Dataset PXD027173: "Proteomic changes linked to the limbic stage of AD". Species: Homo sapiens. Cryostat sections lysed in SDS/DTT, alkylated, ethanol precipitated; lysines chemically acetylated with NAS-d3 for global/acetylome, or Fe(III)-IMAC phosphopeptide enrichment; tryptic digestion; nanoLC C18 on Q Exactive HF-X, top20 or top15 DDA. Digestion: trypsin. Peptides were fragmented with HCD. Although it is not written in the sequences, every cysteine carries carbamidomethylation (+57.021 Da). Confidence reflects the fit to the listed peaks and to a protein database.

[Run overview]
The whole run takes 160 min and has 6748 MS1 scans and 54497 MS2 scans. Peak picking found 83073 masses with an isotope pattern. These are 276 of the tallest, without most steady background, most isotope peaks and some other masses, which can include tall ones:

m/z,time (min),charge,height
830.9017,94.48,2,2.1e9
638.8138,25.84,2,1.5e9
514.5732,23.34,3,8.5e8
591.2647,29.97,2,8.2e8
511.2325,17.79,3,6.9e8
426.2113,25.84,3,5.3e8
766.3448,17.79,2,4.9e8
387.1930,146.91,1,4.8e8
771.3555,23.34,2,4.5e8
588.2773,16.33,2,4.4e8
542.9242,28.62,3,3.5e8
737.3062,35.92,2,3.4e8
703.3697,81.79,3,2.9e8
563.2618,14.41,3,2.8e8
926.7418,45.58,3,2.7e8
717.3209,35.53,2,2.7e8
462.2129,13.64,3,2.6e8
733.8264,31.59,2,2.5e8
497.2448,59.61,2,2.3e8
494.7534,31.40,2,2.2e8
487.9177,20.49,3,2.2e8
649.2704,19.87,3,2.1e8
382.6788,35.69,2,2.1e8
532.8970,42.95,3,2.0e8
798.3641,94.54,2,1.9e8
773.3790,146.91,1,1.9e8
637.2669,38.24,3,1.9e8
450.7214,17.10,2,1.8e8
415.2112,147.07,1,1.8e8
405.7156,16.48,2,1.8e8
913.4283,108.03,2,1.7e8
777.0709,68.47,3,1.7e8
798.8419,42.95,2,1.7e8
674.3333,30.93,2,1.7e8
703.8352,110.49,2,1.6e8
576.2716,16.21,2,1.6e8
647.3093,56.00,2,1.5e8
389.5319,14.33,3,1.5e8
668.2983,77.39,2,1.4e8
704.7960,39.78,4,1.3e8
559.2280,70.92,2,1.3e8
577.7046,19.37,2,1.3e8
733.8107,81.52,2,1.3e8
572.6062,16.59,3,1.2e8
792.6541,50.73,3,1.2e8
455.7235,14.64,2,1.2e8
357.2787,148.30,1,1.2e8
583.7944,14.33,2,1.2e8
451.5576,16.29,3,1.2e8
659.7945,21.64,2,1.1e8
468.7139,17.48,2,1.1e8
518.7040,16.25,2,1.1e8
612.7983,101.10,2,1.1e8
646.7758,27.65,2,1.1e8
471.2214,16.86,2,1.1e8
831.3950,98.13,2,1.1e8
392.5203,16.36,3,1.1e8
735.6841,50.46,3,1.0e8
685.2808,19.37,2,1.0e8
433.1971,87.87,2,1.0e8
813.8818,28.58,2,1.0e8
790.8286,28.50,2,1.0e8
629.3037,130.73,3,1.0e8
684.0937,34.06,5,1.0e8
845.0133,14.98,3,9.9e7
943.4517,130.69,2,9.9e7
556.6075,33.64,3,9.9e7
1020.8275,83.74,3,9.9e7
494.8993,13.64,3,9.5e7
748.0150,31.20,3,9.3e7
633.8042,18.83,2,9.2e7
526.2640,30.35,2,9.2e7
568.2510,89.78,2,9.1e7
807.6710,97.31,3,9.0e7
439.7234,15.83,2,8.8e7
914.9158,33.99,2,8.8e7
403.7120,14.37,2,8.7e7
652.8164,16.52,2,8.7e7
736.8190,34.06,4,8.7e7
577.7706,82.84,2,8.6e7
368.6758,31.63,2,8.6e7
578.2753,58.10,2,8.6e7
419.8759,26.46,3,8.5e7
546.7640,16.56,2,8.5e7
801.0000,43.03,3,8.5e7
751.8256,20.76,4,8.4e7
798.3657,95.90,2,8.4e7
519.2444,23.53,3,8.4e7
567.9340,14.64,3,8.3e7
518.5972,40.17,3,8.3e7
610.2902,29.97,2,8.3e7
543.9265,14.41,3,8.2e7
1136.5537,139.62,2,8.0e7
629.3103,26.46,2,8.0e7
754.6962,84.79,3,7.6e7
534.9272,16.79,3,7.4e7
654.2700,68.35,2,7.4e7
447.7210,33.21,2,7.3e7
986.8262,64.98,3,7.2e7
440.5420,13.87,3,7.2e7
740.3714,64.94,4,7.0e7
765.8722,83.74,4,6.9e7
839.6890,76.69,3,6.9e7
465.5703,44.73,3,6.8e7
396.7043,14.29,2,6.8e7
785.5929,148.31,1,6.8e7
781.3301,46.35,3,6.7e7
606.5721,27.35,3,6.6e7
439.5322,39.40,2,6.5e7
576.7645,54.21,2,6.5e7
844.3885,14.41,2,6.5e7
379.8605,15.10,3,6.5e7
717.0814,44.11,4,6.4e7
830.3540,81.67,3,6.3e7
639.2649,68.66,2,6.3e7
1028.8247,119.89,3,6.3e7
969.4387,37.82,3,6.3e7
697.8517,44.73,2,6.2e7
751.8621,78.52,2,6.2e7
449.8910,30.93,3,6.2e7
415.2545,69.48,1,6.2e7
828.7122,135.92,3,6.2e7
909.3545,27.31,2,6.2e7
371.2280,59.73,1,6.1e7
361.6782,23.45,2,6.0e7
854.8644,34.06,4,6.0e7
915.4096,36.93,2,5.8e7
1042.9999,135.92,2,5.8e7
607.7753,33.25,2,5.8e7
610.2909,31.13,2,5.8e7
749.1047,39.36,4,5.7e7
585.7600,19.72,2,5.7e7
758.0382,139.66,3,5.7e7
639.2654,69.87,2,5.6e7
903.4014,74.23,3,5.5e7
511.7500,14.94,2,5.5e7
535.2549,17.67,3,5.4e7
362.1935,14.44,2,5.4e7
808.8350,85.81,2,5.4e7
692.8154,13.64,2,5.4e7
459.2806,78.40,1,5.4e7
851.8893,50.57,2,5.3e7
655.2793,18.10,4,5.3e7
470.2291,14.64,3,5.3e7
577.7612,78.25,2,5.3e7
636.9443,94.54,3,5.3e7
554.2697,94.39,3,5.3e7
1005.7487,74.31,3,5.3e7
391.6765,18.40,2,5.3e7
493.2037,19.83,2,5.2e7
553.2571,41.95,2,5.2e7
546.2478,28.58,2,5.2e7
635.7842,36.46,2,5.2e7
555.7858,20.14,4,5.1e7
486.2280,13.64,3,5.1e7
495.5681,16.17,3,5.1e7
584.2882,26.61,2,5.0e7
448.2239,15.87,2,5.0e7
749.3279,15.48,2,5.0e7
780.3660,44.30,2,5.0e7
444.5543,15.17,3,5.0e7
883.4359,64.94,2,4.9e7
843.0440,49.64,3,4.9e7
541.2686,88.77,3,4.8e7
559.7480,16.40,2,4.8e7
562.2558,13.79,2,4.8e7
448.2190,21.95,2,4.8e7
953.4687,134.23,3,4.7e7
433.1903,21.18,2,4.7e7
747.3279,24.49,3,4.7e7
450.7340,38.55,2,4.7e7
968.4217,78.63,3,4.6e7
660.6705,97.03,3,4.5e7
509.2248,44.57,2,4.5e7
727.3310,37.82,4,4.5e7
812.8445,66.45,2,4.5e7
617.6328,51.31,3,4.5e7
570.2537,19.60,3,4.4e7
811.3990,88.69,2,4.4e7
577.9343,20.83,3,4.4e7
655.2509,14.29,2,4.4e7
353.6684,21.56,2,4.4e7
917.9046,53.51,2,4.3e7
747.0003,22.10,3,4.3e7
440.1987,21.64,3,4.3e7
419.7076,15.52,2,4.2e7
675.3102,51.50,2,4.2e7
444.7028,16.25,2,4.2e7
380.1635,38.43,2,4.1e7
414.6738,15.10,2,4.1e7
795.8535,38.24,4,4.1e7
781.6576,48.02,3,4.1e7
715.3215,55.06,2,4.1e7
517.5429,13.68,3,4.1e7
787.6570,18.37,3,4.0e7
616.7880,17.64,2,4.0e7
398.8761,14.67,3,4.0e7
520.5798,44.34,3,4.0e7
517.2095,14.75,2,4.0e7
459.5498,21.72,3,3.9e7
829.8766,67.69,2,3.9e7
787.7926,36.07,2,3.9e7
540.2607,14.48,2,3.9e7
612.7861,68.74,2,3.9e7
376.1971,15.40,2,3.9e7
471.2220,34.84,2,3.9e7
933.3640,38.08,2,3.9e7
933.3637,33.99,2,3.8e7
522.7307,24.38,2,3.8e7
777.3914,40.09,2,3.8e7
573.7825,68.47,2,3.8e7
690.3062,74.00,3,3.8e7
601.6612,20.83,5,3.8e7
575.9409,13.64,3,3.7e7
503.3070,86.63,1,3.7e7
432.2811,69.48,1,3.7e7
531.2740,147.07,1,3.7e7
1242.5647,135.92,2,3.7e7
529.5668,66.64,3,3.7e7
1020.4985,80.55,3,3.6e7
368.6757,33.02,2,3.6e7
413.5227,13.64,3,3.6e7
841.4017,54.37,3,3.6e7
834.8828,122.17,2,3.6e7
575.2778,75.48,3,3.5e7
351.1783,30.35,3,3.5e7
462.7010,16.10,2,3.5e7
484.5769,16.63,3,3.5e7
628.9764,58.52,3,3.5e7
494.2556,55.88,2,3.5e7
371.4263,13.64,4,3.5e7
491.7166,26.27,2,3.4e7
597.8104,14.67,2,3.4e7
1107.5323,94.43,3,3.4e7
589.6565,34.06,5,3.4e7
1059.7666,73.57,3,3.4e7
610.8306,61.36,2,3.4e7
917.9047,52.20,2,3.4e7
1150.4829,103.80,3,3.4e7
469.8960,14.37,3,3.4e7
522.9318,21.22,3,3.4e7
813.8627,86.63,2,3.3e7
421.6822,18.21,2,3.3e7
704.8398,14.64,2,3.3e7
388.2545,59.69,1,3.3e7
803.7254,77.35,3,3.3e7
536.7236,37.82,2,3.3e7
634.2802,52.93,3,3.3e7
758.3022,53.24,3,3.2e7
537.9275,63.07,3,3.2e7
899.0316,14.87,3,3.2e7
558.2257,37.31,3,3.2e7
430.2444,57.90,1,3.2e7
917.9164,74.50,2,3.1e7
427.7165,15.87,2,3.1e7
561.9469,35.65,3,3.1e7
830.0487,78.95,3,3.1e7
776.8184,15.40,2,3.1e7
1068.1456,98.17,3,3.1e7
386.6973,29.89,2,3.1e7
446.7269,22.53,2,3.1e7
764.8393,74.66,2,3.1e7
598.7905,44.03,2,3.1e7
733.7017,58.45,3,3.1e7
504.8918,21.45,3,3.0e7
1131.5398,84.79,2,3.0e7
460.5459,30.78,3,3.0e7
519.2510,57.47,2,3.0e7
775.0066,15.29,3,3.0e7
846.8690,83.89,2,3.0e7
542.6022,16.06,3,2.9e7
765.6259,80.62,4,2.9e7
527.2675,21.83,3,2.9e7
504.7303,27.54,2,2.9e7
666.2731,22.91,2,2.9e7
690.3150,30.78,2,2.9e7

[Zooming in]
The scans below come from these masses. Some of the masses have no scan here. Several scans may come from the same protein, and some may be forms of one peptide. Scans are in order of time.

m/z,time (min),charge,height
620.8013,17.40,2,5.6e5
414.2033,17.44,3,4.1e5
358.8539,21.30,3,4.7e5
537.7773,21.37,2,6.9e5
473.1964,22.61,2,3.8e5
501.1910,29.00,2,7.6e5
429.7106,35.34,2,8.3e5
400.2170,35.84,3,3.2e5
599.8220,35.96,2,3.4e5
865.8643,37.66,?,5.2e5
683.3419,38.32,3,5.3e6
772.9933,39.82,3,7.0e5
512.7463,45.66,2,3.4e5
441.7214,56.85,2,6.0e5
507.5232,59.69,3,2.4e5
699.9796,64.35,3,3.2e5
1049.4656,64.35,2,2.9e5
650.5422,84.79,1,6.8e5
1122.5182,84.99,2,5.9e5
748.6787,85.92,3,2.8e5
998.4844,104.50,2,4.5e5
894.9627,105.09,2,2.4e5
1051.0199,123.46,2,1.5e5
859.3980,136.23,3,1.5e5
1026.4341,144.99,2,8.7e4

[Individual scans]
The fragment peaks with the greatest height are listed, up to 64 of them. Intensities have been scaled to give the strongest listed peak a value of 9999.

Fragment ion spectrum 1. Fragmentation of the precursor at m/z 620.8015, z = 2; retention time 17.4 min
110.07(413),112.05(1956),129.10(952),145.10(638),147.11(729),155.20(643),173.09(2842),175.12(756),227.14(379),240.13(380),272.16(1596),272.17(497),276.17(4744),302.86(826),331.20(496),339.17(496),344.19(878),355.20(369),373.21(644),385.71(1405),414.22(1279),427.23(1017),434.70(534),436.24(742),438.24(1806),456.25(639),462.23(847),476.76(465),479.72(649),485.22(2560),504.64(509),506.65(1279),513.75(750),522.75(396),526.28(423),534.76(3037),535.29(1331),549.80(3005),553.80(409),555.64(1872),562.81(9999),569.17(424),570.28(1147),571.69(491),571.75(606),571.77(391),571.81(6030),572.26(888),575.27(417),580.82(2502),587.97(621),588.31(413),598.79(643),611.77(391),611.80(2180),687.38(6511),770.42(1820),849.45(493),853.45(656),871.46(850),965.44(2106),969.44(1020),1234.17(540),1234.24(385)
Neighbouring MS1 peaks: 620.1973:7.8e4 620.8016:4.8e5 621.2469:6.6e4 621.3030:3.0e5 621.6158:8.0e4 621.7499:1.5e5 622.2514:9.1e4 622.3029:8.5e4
Fragment annotation: {"145.10": "a2", "173.09": "b2", "175.12": "y1", "272.16": "b3", "276.17": "y2", "344.19": "y6²⁺", "355.20": "b4-H2O", "373.21": "b4", "385.71": "y7-H3PO4²⁺", "434.70": "y7²⁺", "436.24": "y8-H3PO4²⁺", "456.25": "b5-H3PO4", "462.23": "y4", "485.22": "y8²⁺", "534.76": "y9²⁺", "570.28": "y10²⁺", "571.81": "prec-H3PO4²⁺", "611.80": "prec-H2O²⁺", "687.38": "y6", "770.42": "y7-H3PO4", "871.46": "y8-H3PO4", "965.44": "b9", "969.44": "y8"}
Best match: TAVTT[Phospho]PKGETR
Probability correct: 0.99
Other contenders: nothing close

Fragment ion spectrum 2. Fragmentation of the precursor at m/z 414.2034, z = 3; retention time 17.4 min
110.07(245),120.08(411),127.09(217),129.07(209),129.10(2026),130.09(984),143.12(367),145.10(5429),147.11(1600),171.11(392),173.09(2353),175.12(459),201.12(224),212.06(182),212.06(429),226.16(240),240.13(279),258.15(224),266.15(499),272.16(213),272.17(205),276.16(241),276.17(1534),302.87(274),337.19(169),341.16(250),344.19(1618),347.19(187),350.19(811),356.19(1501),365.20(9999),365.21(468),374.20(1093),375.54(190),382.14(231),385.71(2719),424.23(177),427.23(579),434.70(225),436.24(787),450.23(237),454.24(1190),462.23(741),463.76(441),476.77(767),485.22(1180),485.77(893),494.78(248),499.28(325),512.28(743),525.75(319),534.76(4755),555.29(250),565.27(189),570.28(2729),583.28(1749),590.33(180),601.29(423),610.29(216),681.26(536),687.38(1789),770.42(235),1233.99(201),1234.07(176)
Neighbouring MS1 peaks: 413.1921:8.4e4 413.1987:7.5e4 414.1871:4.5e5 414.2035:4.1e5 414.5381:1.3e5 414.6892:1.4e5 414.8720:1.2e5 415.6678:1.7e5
Same neutral mass as scan 1, in a different charge state and at about the same time. Shared peaks include that scan's y2, y4, y6, y6²⁺, y7²⁺, y8²⁺, y9²⁺ and y10²⁺.
Fragment annotation: {"143.12": "internal AV-CO", "145.10": "a2", "171.11": "internal AV", "173.09": "b2", "175.12": "y1", "201.12": "internal VT", "226.16": "internal PK", "272.16": "b3", "276.17": "y2", "344.19": "y6²⁺", "382.14": "internal VTT[Phospho]", "385.71": "y7-H3PO4²⁺", "434.70": "y7²⁺", "436.24": "y8-H3PO4²⁺", "462.23": "y4", "485.22": "y8²⁺", "485.77": "y9-H3PO4²⁺", "525.75": "y9-H2O²⁺", "534.76": "y9²⁺", "570.28": "y10²⁺", "590.33": "y5", "687.38": "y6", "770.42": "y7-H3PO4"}
Best match: TAVTT[Phospho]PKGETR
Probability correct: 0.99
Other contenders: nothing close

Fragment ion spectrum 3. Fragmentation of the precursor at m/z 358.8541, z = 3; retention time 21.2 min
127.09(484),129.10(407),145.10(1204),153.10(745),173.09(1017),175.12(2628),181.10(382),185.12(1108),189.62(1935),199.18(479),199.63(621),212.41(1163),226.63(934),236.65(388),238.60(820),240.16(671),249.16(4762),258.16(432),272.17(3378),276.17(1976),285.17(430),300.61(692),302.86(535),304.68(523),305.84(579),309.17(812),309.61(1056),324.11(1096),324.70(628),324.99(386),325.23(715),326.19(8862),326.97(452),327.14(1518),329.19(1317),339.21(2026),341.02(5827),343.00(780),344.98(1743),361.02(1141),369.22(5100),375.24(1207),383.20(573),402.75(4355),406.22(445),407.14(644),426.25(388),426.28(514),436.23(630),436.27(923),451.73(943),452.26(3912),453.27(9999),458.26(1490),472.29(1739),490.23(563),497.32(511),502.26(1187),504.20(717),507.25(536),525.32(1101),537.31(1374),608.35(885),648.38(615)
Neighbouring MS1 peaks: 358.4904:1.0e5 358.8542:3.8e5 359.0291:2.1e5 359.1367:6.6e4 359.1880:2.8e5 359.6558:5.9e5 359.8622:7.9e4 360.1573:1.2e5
Fragment annotation: {"145.10": "a2", "173.09": "b2", "175.12": "y1", "185.12": "y3²⁺", "226.63": "y4-H3PO4²⁺", "258.16": "internal TR", "272.17": "y2", "276.17": "y5-H3PO4²⁺", "304.68": "b6-H3PO4²⁺", "324.70": "y6-H3PO4²⁺", "326.19": "prec-H3PO4³⁺", "329.19": "b3", "369.22": "y3", "402.75": "y7-H3PO4²⁺", "426.25": "b4", "451.73": "y7²⁺", "452.26": "y4-H3PO4", "453.27": "y8-H3PO4²⁺", "497.32": "a5", "502.26": "y8²⁺", "525.32": "b5", "608.35": "b6-H3PO4", "648.38": "y6-H3PO4"}
Best match: ATRPVT[Phospho]PPR
Probability correct: 0.99
Other contenders: nothing close

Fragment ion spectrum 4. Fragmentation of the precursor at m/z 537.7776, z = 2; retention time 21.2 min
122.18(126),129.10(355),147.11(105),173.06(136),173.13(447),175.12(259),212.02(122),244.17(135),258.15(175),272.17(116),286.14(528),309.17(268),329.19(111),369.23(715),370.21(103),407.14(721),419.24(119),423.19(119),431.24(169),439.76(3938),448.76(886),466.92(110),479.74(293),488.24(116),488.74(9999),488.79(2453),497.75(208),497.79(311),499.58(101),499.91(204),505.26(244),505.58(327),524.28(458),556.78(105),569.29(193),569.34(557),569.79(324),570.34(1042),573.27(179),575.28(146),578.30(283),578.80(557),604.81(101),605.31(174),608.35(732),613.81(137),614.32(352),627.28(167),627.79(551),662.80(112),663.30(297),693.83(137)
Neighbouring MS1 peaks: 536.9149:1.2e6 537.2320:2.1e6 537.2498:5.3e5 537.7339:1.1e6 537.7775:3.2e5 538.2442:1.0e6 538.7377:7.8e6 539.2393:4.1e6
Fragment annotation: {"175.12": "y1", "272.17": "y2", "329.19": "b3", "369.23": "y3", "488.79": "prec-H3PO4²⁺", "608.35": "b6-H3PO4"}
Best match: ATRPVT[Phospho]PPR
Probability correct: 0.35
Other contenders: VVS[Phospho]RSPPPR (confidence 0.05)
Different peptides fit this precursor.

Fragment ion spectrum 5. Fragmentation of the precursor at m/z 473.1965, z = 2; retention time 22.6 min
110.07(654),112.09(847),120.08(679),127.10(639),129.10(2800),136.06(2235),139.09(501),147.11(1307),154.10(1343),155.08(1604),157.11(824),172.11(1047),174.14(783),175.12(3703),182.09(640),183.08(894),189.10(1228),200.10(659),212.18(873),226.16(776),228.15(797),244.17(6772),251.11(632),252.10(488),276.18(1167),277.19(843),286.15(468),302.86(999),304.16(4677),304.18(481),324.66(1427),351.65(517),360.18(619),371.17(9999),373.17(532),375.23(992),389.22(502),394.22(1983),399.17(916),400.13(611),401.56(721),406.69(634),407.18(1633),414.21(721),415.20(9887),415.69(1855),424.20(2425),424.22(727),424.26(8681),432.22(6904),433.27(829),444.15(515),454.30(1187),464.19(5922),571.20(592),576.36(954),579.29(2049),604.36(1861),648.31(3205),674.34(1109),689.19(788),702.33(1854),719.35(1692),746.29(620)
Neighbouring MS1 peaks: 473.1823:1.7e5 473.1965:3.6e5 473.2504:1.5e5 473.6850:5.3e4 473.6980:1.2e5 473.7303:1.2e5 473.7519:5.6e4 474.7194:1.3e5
Fragment annotation: {"112.09": "imm(R-NH3)", "120.08": "imm(F)", "157.11": "y1-H2O", "172.11": "a2", "175.12": "y1", "182.09": "b2-H2O", "183.08": "b2-NH3", "200.10": "b2", "286.15": "y2-H2O", "304.16": "y2", "324.66": "y5-H3PO4²⁺", "360.18": "y6-H3PO4²⁺", "414.21": "y3-H2O", "432.22": "y3", "464.19": "prec-H2O²⁺", "579.29": "y4", "648.31": "y5-H3PO4", "719.35": "y6-H3PO4", "746.29": "y5"}
Best match: QAS[Phospho]FQER
Probability correct: 0.99
Other contenders: nothing close

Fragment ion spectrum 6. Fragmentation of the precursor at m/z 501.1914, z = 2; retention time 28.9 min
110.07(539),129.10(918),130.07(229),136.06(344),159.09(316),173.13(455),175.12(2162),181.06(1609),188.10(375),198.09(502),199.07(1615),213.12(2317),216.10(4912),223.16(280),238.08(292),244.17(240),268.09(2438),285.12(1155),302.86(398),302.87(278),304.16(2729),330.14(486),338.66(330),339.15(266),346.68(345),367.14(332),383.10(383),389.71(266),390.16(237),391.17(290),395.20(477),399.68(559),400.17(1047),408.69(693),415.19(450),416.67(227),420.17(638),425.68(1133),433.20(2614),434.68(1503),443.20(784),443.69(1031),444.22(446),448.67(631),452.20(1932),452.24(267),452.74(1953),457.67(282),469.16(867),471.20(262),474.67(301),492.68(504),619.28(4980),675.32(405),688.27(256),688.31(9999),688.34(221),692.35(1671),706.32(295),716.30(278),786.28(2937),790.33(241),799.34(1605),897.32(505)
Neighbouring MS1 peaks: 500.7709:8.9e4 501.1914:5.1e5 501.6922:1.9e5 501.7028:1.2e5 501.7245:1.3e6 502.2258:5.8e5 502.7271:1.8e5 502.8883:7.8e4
Fragment annotation: {"159.09": "imm(W)", "175.12": "y1", "188.10": "a2", "198.09": "b2-H2O", "199.07": "b2-NH3", "216.10": "b2", "285.12": "b3-H3PO4", "304.16": "y2", "383.10": "b3", "408.69": "y6-H3PO4²⁺", "415.19": "y3-H2O", "433.20": "y3", "448.67": "y6-H2O²⁺", "452.20": "prec-H3PO4²⁺", "457.67": "y6²⁺", "471.20": "b4-H3PO4", "492.68": "prec-NH3²⁺", "619.28": "y4", "688.31": "y5-H3PO4", "786.28": "y5", "897.32": "y6-NH3"}
Best match: SQS[Phospho]WEER
Probability correct: 0.99
Other contenders: nothing close

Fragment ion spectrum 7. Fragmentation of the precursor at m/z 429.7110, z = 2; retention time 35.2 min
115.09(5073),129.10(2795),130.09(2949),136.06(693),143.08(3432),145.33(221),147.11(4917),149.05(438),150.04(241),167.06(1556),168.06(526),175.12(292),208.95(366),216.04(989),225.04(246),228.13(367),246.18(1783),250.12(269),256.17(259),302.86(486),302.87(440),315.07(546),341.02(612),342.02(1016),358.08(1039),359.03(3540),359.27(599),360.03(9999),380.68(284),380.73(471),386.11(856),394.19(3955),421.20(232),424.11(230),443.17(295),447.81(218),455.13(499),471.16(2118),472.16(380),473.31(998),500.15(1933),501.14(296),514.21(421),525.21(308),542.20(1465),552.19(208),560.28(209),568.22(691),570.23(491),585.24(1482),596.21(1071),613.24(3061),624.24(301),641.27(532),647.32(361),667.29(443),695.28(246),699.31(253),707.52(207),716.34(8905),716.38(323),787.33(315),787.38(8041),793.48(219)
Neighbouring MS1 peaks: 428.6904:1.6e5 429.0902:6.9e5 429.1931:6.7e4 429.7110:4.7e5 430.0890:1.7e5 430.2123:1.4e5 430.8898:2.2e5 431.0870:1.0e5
Fragment annotation: {"115.09": "a2", "129.10": "y1-H2O", "130.09": "y1-NH3", "143.08": "b2", "147.11": "y1", "216.04": "imm(Y(ph))", "228.13": "internal NL", "246.18": "y2", "315.07": "internal AY[Phospho]", "358.08": "internal Y[Phospho]N", "359.27": "y3", "386.11": "b3", "394.19": "y6²⁺", "421.20": "prec-NH3²⁺", "471.16": "internal Y[Phospho]NL", "472.16": "a4", "473.31": "y4", "500.15": "b4", "542.20": "internal AY[Phospho]NL", "570.23": "internal Y[Phospho]NLV", "585.24": "a5", "596.21": "b5-NH3", "613.24": "b5", "695.28": "b6-NH3", "699.31": "y5-NH3", "716.34": "y5", "787.38": "y6"}
Best match: AAY[Phospho]NLVK
Probability correct: 0.99
Other contenders: nothing close

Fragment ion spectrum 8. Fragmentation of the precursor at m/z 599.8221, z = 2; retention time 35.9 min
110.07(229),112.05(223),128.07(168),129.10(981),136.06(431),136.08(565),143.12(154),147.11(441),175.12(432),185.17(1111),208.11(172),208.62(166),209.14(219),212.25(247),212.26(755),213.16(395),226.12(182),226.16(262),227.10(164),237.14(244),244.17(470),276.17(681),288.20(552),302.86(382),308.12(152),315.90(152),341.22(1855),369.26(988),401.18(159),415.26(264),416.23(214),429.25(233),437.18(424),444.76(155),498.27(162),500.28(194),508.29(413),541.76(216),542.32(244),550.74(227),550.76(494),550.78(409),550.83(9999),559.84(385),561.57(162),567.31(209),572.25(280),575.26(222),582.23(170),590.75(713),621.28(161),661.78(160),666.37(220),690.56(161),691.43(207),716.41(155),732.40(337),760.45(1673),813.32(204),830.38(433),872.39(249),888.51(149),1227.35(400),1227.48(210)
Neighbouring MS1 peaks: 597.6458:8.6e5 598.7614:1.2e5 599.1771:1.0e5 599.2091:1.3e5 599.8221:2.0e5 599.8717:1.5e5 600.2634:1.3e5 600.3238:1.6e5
Fragment annotation: {"129.10": "y1-H2O", "147.11": "y1", "185.17": "a2", "213.16": "b2", "226.12": "internal PQ", "226.16": "y2-H2O", "244.17": "y2", "341.22": "y3", "369.26": "b3", "429.25": "b8-H3PO4²⁺", "444.76": "y8-H3PO4²⁺", "550.83": "prec-H3PO4²⁺", "691.43": "b6", "732.40": "y7-H3PO4", "760.45": "b7-H3PO4", "830.38": "y7", "888.51": "y8-H3PO4"}
Best match: LVRPPQS[Phospho]PPK
Probability correct: 0.99
Other contenders: nothing close

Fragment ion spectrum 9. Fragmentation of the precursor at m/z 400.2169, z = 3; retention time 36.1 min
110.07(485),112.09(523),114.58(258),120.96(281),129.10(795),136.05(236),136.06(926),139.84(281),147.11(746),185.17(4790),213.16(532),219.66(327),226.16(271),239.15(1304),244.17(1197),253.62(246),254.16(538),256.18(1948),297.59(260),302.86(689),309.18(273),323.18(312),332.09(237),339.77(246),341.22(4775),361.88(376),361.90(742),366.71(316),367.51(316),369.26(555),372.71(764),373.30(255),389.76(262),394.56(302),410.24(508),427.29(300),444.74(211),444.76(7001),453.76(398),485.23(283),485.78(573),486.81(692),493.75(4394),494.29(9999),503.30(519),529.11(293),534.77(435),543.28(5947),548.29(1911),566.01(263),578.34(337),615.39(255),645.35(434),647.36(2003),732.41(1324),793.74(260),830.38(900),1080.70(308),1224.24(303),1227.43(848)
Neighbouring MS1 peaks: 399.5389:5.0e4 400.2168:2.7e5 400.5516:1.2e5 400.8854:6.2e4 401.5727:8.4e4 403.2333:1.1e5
Same neutral mass as scan 8, at another charge and at about the same time. The peaks in common include scan 8's b2, b3, y1, y2, y3 and y7.
Fragment annotation: {"112.09": "imm(R-NH3)", "129.10": "y1-H2O", "147.11": "y1", "185.17": "a2", "213.16": "b2", "226.16": "y2-H2O", "244.17": "y2", "254.16": "internal RP", "256.18": "internal VR", "341.22": "y3", "366.71": "y7-H3PO4²⁺", "369.26": "b3", "410.24": "y4-H3PO4", "444.76": "y8-H3PO4²⁺", "485.23": "y8-NH3²⁺", "493.75": "y8²⁺", "494.29": "y9-H3PO4²⁺", "534.77": "y9-NH3²⁺", "543.28": "y9²⁺", "732.41": "y7-H3PO4", "830.38": "y7"}
Best match: LVRPPQS[Phospho]PPK
Probability correct: 0.99
Other contenders: nothing close

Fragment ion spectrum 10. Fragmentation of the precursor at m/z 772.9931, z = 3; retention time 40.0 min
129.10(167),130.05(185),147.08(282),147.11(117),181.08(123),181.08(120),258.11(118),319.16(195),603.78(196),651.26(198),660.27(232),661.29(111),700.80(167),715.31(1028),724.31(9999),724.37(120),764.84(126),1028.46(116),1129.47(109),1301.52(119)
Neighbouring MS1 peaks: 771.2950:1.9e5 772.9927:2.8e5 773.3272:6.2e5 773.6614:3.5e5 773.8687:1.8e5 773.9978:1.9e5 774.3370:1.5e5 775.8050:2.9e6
Fragment annotation: {"130.05": "y1-NH3", "147.08": "y1", "258.11": "y2-H2O"}
Best match: KLEKEEEEGISQESS[Phospho]EEEQ
Probability correct: 0.20
Other contenders: KLEKEEEEGISQES[Phospho]SEEEQ (confidence 0.20); KLEKEEEEGIS[Phospho]QESSEEEQ (confidence 0.15)
Positional isomers that this scan does not fully resolve.

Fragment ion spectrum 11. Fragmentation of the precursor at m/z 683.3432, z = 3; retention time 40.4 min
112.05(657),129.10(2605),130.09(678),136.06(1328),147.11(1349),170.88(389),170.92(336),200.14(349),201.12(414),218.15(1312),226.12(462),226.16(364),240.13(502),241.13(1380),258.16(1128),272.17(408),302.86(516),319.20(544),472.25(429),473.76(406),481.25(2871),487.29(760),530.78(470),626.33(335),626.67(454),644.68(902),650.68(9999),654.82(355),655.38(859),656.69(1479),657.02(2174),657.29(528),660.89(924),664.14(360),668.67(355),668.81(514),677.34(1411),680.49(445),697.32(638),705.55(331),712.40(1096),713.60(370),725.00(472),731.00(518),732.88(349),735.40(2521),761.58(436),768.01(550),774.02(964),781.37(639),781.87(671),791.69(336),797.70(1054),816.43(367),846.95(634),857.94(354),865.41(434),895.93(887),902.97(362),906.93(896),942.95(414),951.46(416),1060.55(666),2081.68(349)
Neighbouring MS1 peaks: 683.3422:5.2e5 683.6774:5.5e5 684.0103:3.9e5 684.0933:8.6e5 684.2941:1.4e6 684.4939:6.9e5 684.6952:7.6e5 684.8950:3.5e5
Fragment annotation: {"129.10": "y1-H2O", "130.09": "y1-NH3", "147.11": "y1", "200.14": "y2-H2O", "201.12": "y2-NH3", "218.15": "y2", "226.12": "internal PQ", "240.13": "internal APA", "241.13": "b2-NH3", "258.16": "b2", "319.20": "y3", "473.76": "y10²⁺", "481.25": "b5-H3PO4", "487.29": "y5", "530.78": "y12²⁺", "650.68": "prec-H3PO4³⁺", "655.38": "y7", "668.81": "b13²⁺", "677.34": "prec-H2O³⁺", "697.32": "b14²⁺", "712.40": "y8", "735.40": "y16²⁺", "781.37": "b16²⁺", "781.87": "b16²⁺ M+1", "816.43": "b18-H3PO4²⁺", "846.95": "y19-H3PO4²⁺", "865.41": "b18²⁺", "895.93": "y19²⁺", "906.93": "b19-H2O²⁺", "942.95": "b20-NH3²⁺", "951.46": "b20²⁺", "1060.55": "y12"}
Best match: TRPGS[Phospho]PQALGGPHGPAPATAK
Probability correct: 0.99
Other contenders: nothing close

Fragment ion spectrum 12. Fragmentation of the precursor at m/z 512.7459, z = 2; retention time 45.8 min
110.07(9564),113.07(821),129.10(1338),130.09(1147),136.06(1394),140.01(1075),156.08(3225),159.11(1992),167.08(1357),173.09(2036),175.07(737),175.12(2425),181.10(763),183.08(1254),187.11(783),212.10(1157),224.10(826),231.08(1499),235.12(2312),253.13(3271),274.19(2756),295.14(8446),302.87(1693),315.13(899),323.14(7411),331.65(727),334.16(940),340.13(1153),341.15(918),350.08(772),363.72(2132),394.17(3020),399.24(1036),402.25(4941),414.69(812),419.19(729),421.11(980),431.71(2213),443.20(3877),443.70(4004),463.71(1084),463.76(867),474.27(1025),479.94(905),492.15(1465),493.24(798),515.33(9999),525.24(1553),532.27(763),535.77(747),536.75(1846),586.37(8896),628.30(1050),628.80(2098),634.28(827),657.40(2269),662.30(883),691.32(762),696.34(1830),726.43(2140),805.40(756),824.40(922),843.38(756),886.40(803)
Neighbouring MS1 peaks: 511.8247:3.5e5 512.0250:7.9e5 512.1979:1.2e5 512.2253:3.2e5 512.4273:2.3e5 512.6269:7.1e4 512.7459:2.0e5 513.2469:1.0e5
Fragment annotation: {"173.09": "a2", "175.12": "y1", "183.08": "b2-H2O", "274.19": "y2", "341.15": "b4-H3PO4", "350.08": "b3-H2O", "363.72": "y7-H3PO4²⁺", "399.24": "y8-H3PO4²⁺", "402.25": "y3", "421.11": "b4-H2O", "463.76": "prec-H3PO4²⁺", "492.15": "b5-H2O", "515.33": "y4", "586.37": "y5", "657.40": "y6", "726.43": "y7-H3PO4", "824.40": "y7"}
Best match: EAS[Phospho]AALQVR
Probability correct: 0.99
Other contenders: nothing close

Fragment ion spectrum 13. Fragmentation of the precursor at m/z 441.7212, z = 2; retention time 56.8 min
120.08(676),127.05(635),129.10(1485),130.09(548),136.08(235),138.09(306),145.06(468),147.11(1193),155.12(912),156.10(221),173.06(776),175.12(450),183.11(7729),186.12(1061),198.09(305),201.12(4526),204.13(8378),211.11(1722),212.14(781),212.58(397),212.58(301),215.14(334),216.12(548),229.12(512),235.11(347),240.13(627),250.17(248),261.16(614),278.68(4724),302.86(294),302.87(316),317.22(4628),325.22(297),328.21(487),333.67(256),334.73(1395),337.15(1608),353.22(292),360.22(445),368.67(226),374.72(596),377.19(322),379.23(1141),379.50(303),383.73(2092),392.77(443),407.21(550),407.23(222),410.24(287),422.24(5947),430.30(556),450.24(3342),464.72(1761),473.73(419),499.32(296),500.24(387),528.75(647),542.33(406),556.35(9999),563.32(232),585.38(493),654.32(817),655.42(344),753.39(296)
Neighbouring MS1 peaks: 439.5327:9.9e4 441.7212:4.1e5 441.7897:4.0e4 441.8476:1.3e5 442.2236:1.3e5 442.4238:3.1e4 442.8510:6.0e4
Fragment annotation: {"129.10": "y1-H2O", "130.09": "y1-NH3", "147.11": "y1", "186.12": "y2-H2O", "201.12": "a2", "204.13": "y2", "211.11": "b2-H2O", "229.12": "b2", "250.17": "y5-H3PO4²⁺", "278.68": "y6-H3PO4²⁺", "317.22": "y3", "328.21": "y7-H3PO4²⁺", "430.30": "y4", "499.32": "y5-H3PO4", "556.35": "y6-H3PO4", "654.32": "y6", "655.42": "y7-H3PO4", "753.39": "y7"}
Best match: EVGS[Phospho]IIGK
Probability correct: 0.99
Other contenders: nothing close

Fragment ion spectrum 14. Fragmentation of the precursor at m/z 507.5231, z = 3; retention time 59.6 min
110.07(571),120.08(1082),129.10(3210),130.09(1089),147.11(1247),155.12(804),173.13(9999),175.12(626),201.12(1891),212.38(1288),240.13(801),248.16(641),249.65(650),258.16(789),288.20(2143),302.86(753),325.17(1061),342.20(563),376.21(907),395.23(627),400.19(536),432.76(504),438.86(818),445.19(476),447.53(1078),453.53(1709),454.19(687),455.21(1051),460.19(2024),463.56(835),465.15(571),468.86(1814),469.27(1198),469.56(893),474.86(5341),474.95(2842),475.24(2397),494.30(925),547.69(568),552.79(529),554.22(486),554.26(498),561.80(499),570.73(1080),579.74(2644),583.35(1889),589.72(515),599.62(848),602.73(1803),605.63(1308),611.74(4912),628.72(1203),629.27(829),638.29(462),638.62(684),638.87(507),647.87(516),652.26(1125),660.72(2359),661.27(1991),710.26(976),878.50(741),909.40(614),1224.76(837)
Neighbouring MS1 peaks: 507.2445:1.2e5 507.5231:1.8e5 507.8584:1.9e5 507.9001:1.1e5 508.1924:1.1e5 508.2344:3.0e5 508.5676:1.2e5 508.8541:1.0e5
Fragment annotation: no ion series assigned
Best match: no confident match

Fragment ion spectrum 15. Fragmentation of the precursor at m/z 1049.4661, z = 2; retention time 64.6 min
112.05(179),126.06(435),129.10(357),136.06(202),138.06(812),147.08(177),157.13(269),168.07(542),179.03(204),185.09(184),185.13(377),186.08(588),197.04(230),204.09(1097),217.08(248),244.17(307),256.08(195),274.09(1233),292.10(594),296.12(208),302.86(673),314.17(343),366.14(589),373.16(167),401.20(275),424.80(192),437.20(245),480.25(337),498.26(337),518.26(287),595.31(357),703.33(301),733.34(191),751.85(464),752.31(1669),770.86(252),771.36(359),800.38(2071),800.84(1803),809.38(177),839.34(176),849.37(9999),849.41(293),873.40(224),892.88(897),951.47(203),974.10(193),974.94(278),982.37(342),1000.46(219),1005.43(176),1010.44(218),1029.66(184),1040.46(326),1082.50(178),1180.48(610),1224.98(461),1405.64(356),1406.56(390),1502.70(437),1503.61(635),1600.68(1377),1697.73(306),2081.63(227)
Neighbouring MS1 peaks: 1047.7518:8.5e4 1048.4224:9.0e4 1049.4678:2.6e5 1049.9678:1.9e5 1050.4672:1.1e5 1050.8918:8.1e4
Fragment annotation: {"129.10": "y1-H2O", "157.13": "a2", "185.09": "internal SP", "185.13": "b2", "217.08": "internal ES", "244.17": "y2", "314.17": "b3", "401.20": "b4", "480.25": "b5-H2O", "498.26": "b5", "518.26": "internal PPPPE", "595.31": "b6", "703.33": "y13-H3PO4²⁺", "751.85": "y14-H3PO4²⁺", "752.31": "y13²⁺", "800.38": "y15-H3PO4²⁺", "800.84": "y14²⁺", "849.37": "y15²⁺", "892.88": "y16²⁺", "982.37": "y8", "1005.43": "y18-NH3²⁺", "1040.46": "prec-H2O²⁺", "1082.50": "y10-H3PO4", "1180.48": "y10", "1405.64": "y13-H3PO4", "1406.56": "y12", "1502.70": "y14-H3PO4", "1503.61": "y13", "1600.68": "y14", "1697.73": "y15"}
Best match: AIESPPPPEPTPADCQS[Phospho]PK
Probability correct: 0.98
Other contenders: nothing close

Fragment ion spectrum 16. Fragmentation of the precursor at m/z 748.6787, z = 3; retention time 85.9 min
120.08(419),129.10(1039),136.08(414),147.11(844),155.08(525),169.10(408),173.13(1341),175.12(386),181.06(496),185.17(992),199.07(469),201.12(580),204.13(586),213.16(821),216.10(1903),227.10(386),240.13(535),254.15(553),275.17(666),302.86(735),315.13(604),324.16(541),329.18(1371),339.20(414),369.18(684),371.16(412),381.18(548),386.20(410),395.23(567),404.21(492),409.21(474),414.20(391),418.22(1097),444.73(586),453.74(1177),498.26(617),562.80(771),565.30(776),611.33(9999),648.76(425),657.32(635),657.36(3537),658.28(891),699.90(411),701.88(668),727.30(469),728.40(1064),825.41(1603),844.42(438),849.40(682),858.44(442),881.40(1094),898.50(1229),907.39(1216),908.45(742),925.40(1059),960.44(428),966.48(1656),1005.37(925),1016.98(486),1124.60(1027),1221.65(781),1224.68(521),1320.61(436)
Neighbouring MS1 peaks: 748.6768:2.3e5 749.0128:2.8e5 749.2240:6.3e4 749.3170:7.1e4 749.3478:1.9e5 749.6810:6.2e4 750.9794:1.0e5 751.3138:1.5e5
Fragment annotation: {"129.10": "y1-H2O", "147.11": "y1", "155.08": "internal PG", "169.10": "internal AP", "199.07": "b2-NH3", "204.13": "y2", "216.10": "b2", "227.10": "internal PE", "254.15": "internal PGV", "275.17": "y3", "324.16": "internal PPE", "329.18": "y7²⁺", "339.20": "internal GLAP", "381.18": "internal PPEG", "386.20": "y4-H2O", "404.21": "y4", "562.80": "y12²⁺", "565.30": "internal PPEGLA", "611.33": "y13²⁺", "657.36": "y7", "658.28": "b8", "727.30": "b9-H3PO4", "728.40": "y8", "898.50": "y10", "925.40": "b11-H3PO4", "1005.37": "b11-H2O", "1124.60": "y12", "1221.65": "y13"}
Best match: SQGGGDGVS[Phospho]PTPPEGLAPGVEAGK
Probability correct: 0.98
Other contenders: nothing close

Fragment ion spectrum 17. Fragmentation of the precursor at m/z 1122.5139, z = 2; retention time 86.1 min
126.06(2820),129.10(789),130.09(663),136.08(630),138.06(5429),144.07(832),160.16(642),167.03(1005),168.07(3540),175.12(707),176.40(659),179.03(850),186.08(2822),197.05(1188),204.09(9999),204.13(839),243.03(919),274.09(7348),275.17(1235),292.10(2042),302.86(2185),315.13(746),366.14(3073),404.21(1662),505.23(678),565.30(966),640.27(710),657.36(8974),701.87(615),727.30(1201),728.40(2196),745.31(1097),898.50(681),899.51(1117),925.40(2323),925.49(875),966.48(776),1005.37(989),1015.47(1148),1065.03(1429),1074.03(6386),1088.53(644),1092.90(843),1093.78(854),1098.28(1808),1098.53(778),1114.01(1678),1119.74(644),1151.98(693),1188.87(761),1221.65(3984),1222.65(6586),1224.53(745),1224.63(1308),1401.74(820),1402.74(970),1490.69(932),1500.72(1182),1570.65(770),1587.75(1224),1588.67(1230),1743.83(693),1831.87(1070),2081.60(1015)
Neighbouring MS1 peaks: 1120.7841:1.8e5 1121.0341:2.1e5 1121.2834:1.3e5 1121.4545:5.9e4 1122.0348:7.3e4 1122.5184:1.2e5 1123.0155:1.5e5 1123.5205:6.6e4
Fragment annotation: {"129.10": "y1-H2O", "130.09": "y1-NH3", "204.13": "y2", "275.17": "y3", "404.21": "y4", "565.30": "internal PPEGLA", "640.27": "b8-H2O", "657.36": "y7", "727.30": "b9-H3PO4", "728.40": "y8", "898.50": "y10", "925.40": "b11-H3PO4", "1005.37": "b11-H2O", "1221.65": "y13", "1401.74": "y15-H2O", "1402.74": "y15-H2O M+1", "1570.65": "b17-NH3"}
Best match: SQGGGDGVS[Phospho]PTPPEGLAPGVEAGK
Probability correct: 0.40
Other contenders: S[Phospho]QGGGDGVSPTPPEGLAPGVEAGK (confidence 0.35); SQGGGDGVSPT[Phospho]PPEGLAPGVEAGK (confidence 0.15)
Positional isomers that this scan does not fully resolve.

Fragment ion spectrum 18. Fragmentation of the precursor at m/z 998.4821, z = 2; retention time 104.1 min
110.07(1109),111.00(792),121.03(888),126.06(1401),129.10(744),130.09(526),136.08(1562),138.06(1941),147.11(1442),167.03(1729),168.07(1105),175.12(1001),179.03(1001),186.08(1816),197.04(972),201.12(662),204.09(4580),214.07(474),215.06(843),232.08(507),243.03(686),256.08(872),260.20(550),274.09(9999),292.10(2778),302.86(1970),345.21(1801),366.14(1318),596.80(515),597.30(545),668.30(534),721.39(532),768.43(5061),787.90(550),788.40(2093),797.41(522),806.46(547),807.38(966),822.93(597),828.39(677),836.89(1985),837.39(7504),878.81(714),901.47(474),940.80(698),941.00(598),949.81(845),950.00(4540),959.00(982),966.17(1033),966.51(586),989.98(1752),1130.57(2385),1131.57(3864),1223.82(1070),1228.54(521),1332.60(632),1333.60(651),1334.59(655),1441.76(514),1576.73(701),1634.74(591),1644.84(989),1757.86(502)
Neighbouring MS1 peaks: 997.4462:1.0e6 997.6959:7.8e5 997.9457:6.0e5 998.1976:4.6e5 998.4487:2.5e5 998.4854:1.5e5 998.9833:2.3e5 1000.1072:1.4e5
Fragment annotation: {"110.07": "imm(H)", "129.10": "y1-H2O", "130.09": "y1-NH3", "147.11": "y1", "345.21": "y3", "768.43": "y7", "787.90": "y15-H3PO4²⁺", "836.89": "y15²⁺", "1130.57": "b11-H3PO4", "1228.54": "b11"}
Best match: [Gln->pyro-Glu]-QVLPPGTSHFT[Phospho]PPQTPTK
Probability correct: 0.40
Other contenders: [Gln->pyro-Glu]-QVLPPGTS[Phospho]HFTPPQTPTK (confidence 0.15)
Positional isomers that this scan does not fully resolve.

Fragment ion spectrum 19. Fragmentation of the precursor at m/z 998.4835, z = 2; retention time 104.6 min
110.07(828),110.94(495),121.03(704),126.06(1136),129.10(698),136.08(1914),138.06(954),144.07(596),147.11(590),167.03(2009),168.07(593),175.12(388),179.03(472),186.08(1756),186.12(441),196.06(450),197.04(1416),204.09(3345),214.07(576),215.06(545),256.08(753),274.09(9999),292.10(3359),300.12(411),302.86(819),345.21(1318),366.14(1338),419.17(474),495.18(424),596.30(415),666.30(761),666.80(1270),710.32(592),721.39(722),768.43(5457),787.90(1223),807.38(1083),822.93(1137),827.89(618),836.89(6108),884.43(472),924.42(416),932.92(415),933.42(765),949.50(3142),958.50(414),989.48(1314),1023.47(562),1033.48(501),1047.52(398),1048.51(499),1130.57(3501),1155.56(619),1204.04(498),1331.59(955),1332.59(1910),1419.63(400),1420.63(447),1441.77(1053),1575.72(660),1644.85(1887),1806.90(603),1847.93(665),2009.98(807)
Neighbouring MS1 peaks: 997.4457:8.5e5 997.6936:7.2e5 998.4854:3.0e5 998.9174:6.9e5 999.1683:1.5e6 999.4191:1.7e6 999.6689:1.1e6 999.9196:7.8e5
Fragment annotation: {"110.07": "imm(H)", "129.10": "y1-H2O", "147.11": "y1", "345.21": "y3", "768.43": "y7", "787.90": "y15-H3PO4²⁺", "827.89": "y15-H2O²⁺", "836.89": "y15²⁺", "884.43": "y16-H2O²⁺", "949.50": "prec-H3PO4²⁺", "989.48": "prec-H2O²⁺", "1130.57": "b11-H3PO4", "1575.72": "y14"}
Best match: [Gln->pyro-Glu]-QVLPPGTSHFT[Phospho]PPQTPTK
Probability correct: 0.75
Other contenders: [Gln->pyro-Glu]-QVLPPGTS[Phospho]HFTPPQTPTK (confidence 0.10)
Positional isomers that this scan does not fully resolve.

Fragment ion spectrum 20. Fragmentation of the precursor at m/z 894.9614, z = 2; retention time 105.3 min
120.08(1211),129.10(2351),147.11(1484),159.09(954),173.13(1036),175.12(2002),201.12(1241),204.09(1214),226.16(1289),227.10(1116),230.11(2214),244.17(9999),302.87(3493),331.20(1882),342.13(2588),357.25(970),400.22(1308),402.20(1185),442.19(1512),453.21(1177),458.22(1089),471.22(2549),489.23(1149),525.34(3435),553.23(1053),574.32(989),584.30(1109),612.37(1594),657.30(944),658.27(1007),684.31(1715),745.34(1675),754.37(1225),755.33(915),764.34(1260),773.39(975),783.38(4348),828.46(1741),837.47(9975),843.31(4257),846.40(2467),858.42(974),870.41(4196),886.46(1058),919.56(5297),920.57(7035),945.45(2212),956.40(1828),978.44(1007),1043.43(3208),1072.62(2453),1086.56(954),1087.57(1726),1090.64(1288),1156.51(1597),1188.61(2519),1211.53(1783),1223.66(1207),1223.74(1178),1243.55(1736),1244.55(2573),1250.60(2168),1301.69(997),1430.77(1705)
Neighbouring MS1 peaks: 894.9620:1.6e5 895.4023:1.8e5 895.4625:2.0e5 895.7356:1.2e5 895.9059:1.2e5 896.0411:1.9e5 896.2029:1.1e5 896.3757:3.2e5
Fragment annotation: {"129.10": "y1-H2O", "147.11": "y1", "173.13": "a2", "201.12": "b2", "226.16": "y2-H2O", "244.17": "y2", "357.25": "y3", "402.20": "b5", "471.22": "b6-H2O", "489.23": "b6", "525.34": "y5", "584.30": "b7-H2O", "612.37": "y6", "919.56": "y9", "1086.56": "y10"}
Best match: LSSGGSITS[Phospho]PPLSPALPK
Probability correct: 0.98
Other contenders: nothing close

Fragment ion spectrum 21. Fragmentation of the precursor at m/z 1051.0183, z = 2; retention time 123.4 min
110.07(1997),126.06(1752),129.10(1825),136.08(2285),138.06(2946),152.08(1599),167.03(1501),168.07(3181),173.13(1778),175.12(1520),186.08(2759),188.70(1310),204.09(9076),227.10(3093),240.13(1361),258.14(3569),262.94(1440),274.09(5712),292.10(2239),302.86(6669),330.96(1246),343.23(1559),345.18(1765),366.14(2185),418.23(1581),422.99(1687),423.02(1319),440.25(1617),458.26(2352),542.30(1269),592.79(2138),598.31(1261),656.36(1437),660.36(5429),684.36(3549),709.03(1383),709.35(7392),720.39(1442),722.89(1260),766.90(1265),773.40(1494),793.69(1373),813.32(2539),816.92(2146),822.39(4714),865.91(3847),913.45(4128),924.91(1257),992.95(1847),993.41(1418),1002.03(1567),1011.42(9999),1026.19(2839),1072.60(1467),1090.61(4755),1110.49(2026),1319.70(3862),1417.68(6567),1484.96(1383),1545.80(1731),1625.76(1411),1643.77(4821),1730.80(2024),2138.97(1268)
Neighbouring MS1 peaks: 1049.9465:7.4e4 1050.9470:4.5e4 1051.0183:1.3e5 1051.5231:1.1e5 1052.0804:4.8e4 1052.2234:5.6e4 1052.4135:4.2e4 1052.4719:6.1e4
Fragment annotation: {"129.10": "y1-H2O", "173.13": "a2", "227.10": "internal PE", "240.13": "b3-H2O", "258.14": "b3", "418.23": "y4", "440.25": "b5-H2O", "458.26": "b5", "656.36": "a7", "660.36": "y13-H3PO4²⁺", "684.36": "b7", "709.35": "y13²⁺", "773.40": "y15-H3PO4²⁺", "813.32": "y7", "816.92": "y16-H3PO4²⁺", "822.39": "y15²⁺", "865.91": "y16²⁺", "913.45": "y9-H3PO4", "993.41": "y9-H2O", "1002.03": "prec-H3PO4²⁺", "1011.42": "y9", "1072.60": "b11-H2O", "1090.61": "b11", "1110.49": "y10", "1319.70": "y13-H3PO4", "1417.68": "y13", "1545.80": "y15-H3PO4", "1625.76": "y15-H2O", "1643.77": "y15", "1730.80": "y16"}
Best match: SIGISPEPPLVPTPMS[Phospho]PSSK
Probability correct: 0.90
Other contenders: nothing close

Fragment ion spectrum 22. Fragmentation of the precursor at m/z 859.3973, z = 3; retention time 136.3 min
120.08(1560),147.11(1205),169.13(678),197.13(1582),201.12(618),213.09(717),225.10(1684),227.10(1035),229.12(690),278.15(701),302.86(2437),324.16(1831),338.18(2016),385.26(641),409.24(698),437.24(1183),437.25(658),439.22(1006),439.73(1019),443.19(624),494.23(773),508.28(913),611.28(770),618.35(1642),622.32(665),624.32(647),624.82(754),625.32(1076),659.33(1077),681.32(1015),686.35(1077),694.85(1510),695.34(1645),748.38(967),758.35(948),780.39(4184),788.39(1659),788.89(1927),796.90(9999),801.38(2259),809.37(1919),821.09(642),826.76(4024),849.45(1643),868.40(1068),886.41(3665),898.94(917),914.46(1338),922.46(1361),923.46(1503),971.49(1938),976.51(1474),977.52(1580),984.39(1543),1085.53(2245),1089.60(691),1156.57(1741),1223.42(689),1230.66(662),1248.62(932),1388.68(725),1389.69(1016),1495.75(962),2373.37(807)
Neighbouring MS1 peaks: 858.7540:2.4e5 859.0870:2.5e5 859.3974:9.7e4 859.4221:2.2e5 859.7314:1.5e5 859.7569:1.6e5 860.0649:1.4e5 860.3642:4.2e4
Fragment annotation: {"120.08": "imm(F)", "147.11": "y1", "324.16": "internal PPE", "437.24": "internal PPEI", "443.19": "b5-H3PO4", "508.28": "internal PPEIA", "611.28": "b7-H3PO4", "622.32": "internal PPEIAN", "686.35": "y6", "748.38": "y14²⁺", "758.35": "b8-H3PO4", "788.39": "y15-NH3²⁺", "788.89": "y15-NH3²⁺ M+1", "796.90": "y15²⁺", "801.38": "y7", "886.41": "b9-H3PO4", "914.46": "y8", "971.49": "y9", "984.39": "b9", "1085.53": "y10", "1156.57": "y11", "1495.75": "y14"}
Best match: TSQGS[Phospho]PAFQPPEIANGLDTFSGFK
Probability correct: 0.55
Other contenders: T[Phospho]SQGSPAFQPPEIANGLDTFSGFK (confidence 0.30); TS[Phospho]QGSPAFQPPEIANGLDTFSGFK (confidence 0.15)
Positional isomers that this scan does not fully resolve.

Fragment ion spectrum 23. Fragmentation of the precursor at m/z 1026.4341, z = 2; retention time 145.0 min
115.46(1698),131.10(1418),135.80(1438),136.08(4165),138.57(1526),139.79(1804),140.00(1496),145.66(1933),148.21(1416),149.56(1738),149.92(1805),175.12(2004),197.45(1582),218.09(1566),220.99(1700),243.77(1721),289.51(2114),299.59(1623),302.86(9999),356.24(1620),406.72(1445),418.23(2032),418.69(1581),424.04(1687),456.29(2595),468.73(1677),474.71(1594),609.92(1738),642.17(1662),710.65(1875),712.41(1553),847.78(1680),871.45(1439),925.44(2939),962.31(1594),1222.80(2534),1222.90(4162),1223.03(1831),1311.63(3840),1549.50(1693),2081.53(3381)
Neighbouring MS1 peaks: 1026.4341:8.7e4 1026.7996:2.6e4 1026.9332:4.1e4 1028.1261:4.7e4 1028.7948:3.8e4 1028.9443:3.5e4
Fragment annotation: {"175.12": "y1", "642.17": "b5", "925.44": "y7", "1311.63": "y10"}
Best match: [Acetyl]-S[Phospho]SSEEVSWISWFCGLR
Probability correct: 0.70
Other contenders: [Acetyl]-SS[Phospho]SEEVSWISWFCGLR (confidence 0.10); [Acetyl]-SSS[Phospho]EEVSWISWFCGLR (confidence 0.10)
Positional isomers that this scan does not fully resolve.

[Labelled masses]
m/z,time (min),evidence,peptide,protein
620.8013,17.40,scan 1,TAVTT[Phospho]PKGETR,ABR
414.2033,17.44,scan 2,TAVTT[Phospho]PKGETR,ABR
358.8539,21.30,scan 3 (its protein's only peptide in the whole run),ATRPVT[Phospho]PPR,PPP1CC (rests on one peptide)
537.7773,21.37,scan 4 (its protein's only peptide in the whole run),ATRPVT[Phospho]PPR (only a guess),"PPP1CC, if the peptide is right (rests on one peptide)"
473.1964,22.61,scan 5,QAS[Phospho]FQER,GRIP1
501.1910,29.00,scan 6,SQS[Phospho]WEER,GIGYF2
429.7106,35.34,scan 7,AAY[Phospho]NLVK,PFKM
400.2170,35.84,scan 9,LVRPPQS[Phospho]PPK,RAB40B
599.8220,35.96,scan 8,LVRPPQS[Phospho]PPK,RAB40B
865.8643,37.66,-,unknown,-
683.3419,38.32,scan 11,TRPGS[Phospho]PQALGGPHGPAPATAK,CASKIN1
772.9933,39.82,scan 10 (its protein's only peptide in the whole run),KLEKEEEEGISQESS[Phospho]EEEQ (only a guess),"HMGA1, if the peptide is right (rests on one peptide)"
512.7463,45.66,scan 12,EAS[Phospho]AALQVR,CASKIN1
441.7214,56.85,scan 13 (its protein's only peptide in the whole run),EVGS[Phospho]IIGK,PCBP1 (or a close relative) (rests on one peptide)
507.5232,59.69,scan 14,unknown,-
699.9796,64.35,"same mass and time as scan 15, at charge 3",AIESPPPPEPTPADCQS[Phospho]PK,CASKIN1
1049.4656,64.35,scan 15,AIESPPPPEPTPADCQS[Phospho]PK,CASKIN1
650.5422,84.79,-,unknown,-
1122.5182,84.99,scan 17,SQGGGDGVS[Phospho]PTPPEGLAPGVEAGK (site uncertain),ABR
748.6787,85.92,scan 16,SQGGGDGVS[Phospho]PTPPEGLAPGVEAGK,ABR
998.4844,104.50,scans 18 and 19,[Gln->pyro-Glu]-QVLPPGTSHFT[Phospho]PPQTPTK (site uncertain),CASKIN1
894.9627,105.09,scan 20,LSSGGSITS[Phospho]PPLSPALPK,GIGYF2
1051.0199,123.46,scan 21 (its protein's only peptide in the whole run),SIGISPEPPLVPTPMS[Phospho]PSSK,DYNC1I1 (or a close relative) (rests on one peptide)
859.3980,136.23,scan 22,TSQGS[Phospho]PAFQPPEIANGLDTFSGFK (site uncertain),STK11
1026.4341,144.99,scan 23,[Acetyl]-S[Phospho]SSEEVSWISWFCGLR (site uncertain),CSNK2B

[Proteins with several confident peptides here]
- Scans 1, 2, 16 and 17: 2 peptides of Active breakpoint cluster region-related protein (ABR, Q12979). These scans cover residues 64-87 and 290-300 of its 859 residues.
- Scans 6 and 20: 2 peptides of GRB10-interacting GYF protein 2 (GIGYF2, Q6Y7W6). These scans cover residues 18-35 and 158-164 of its 1299 residues.
- Scans 11, 12, 15 and 19: 4 peptides of Caskin-1 (CASKIN1, Q8WXD9). These scans cover residues 279-287, 630-648 and 765-803 of its 1431 residues. Scan 18 may belong here too.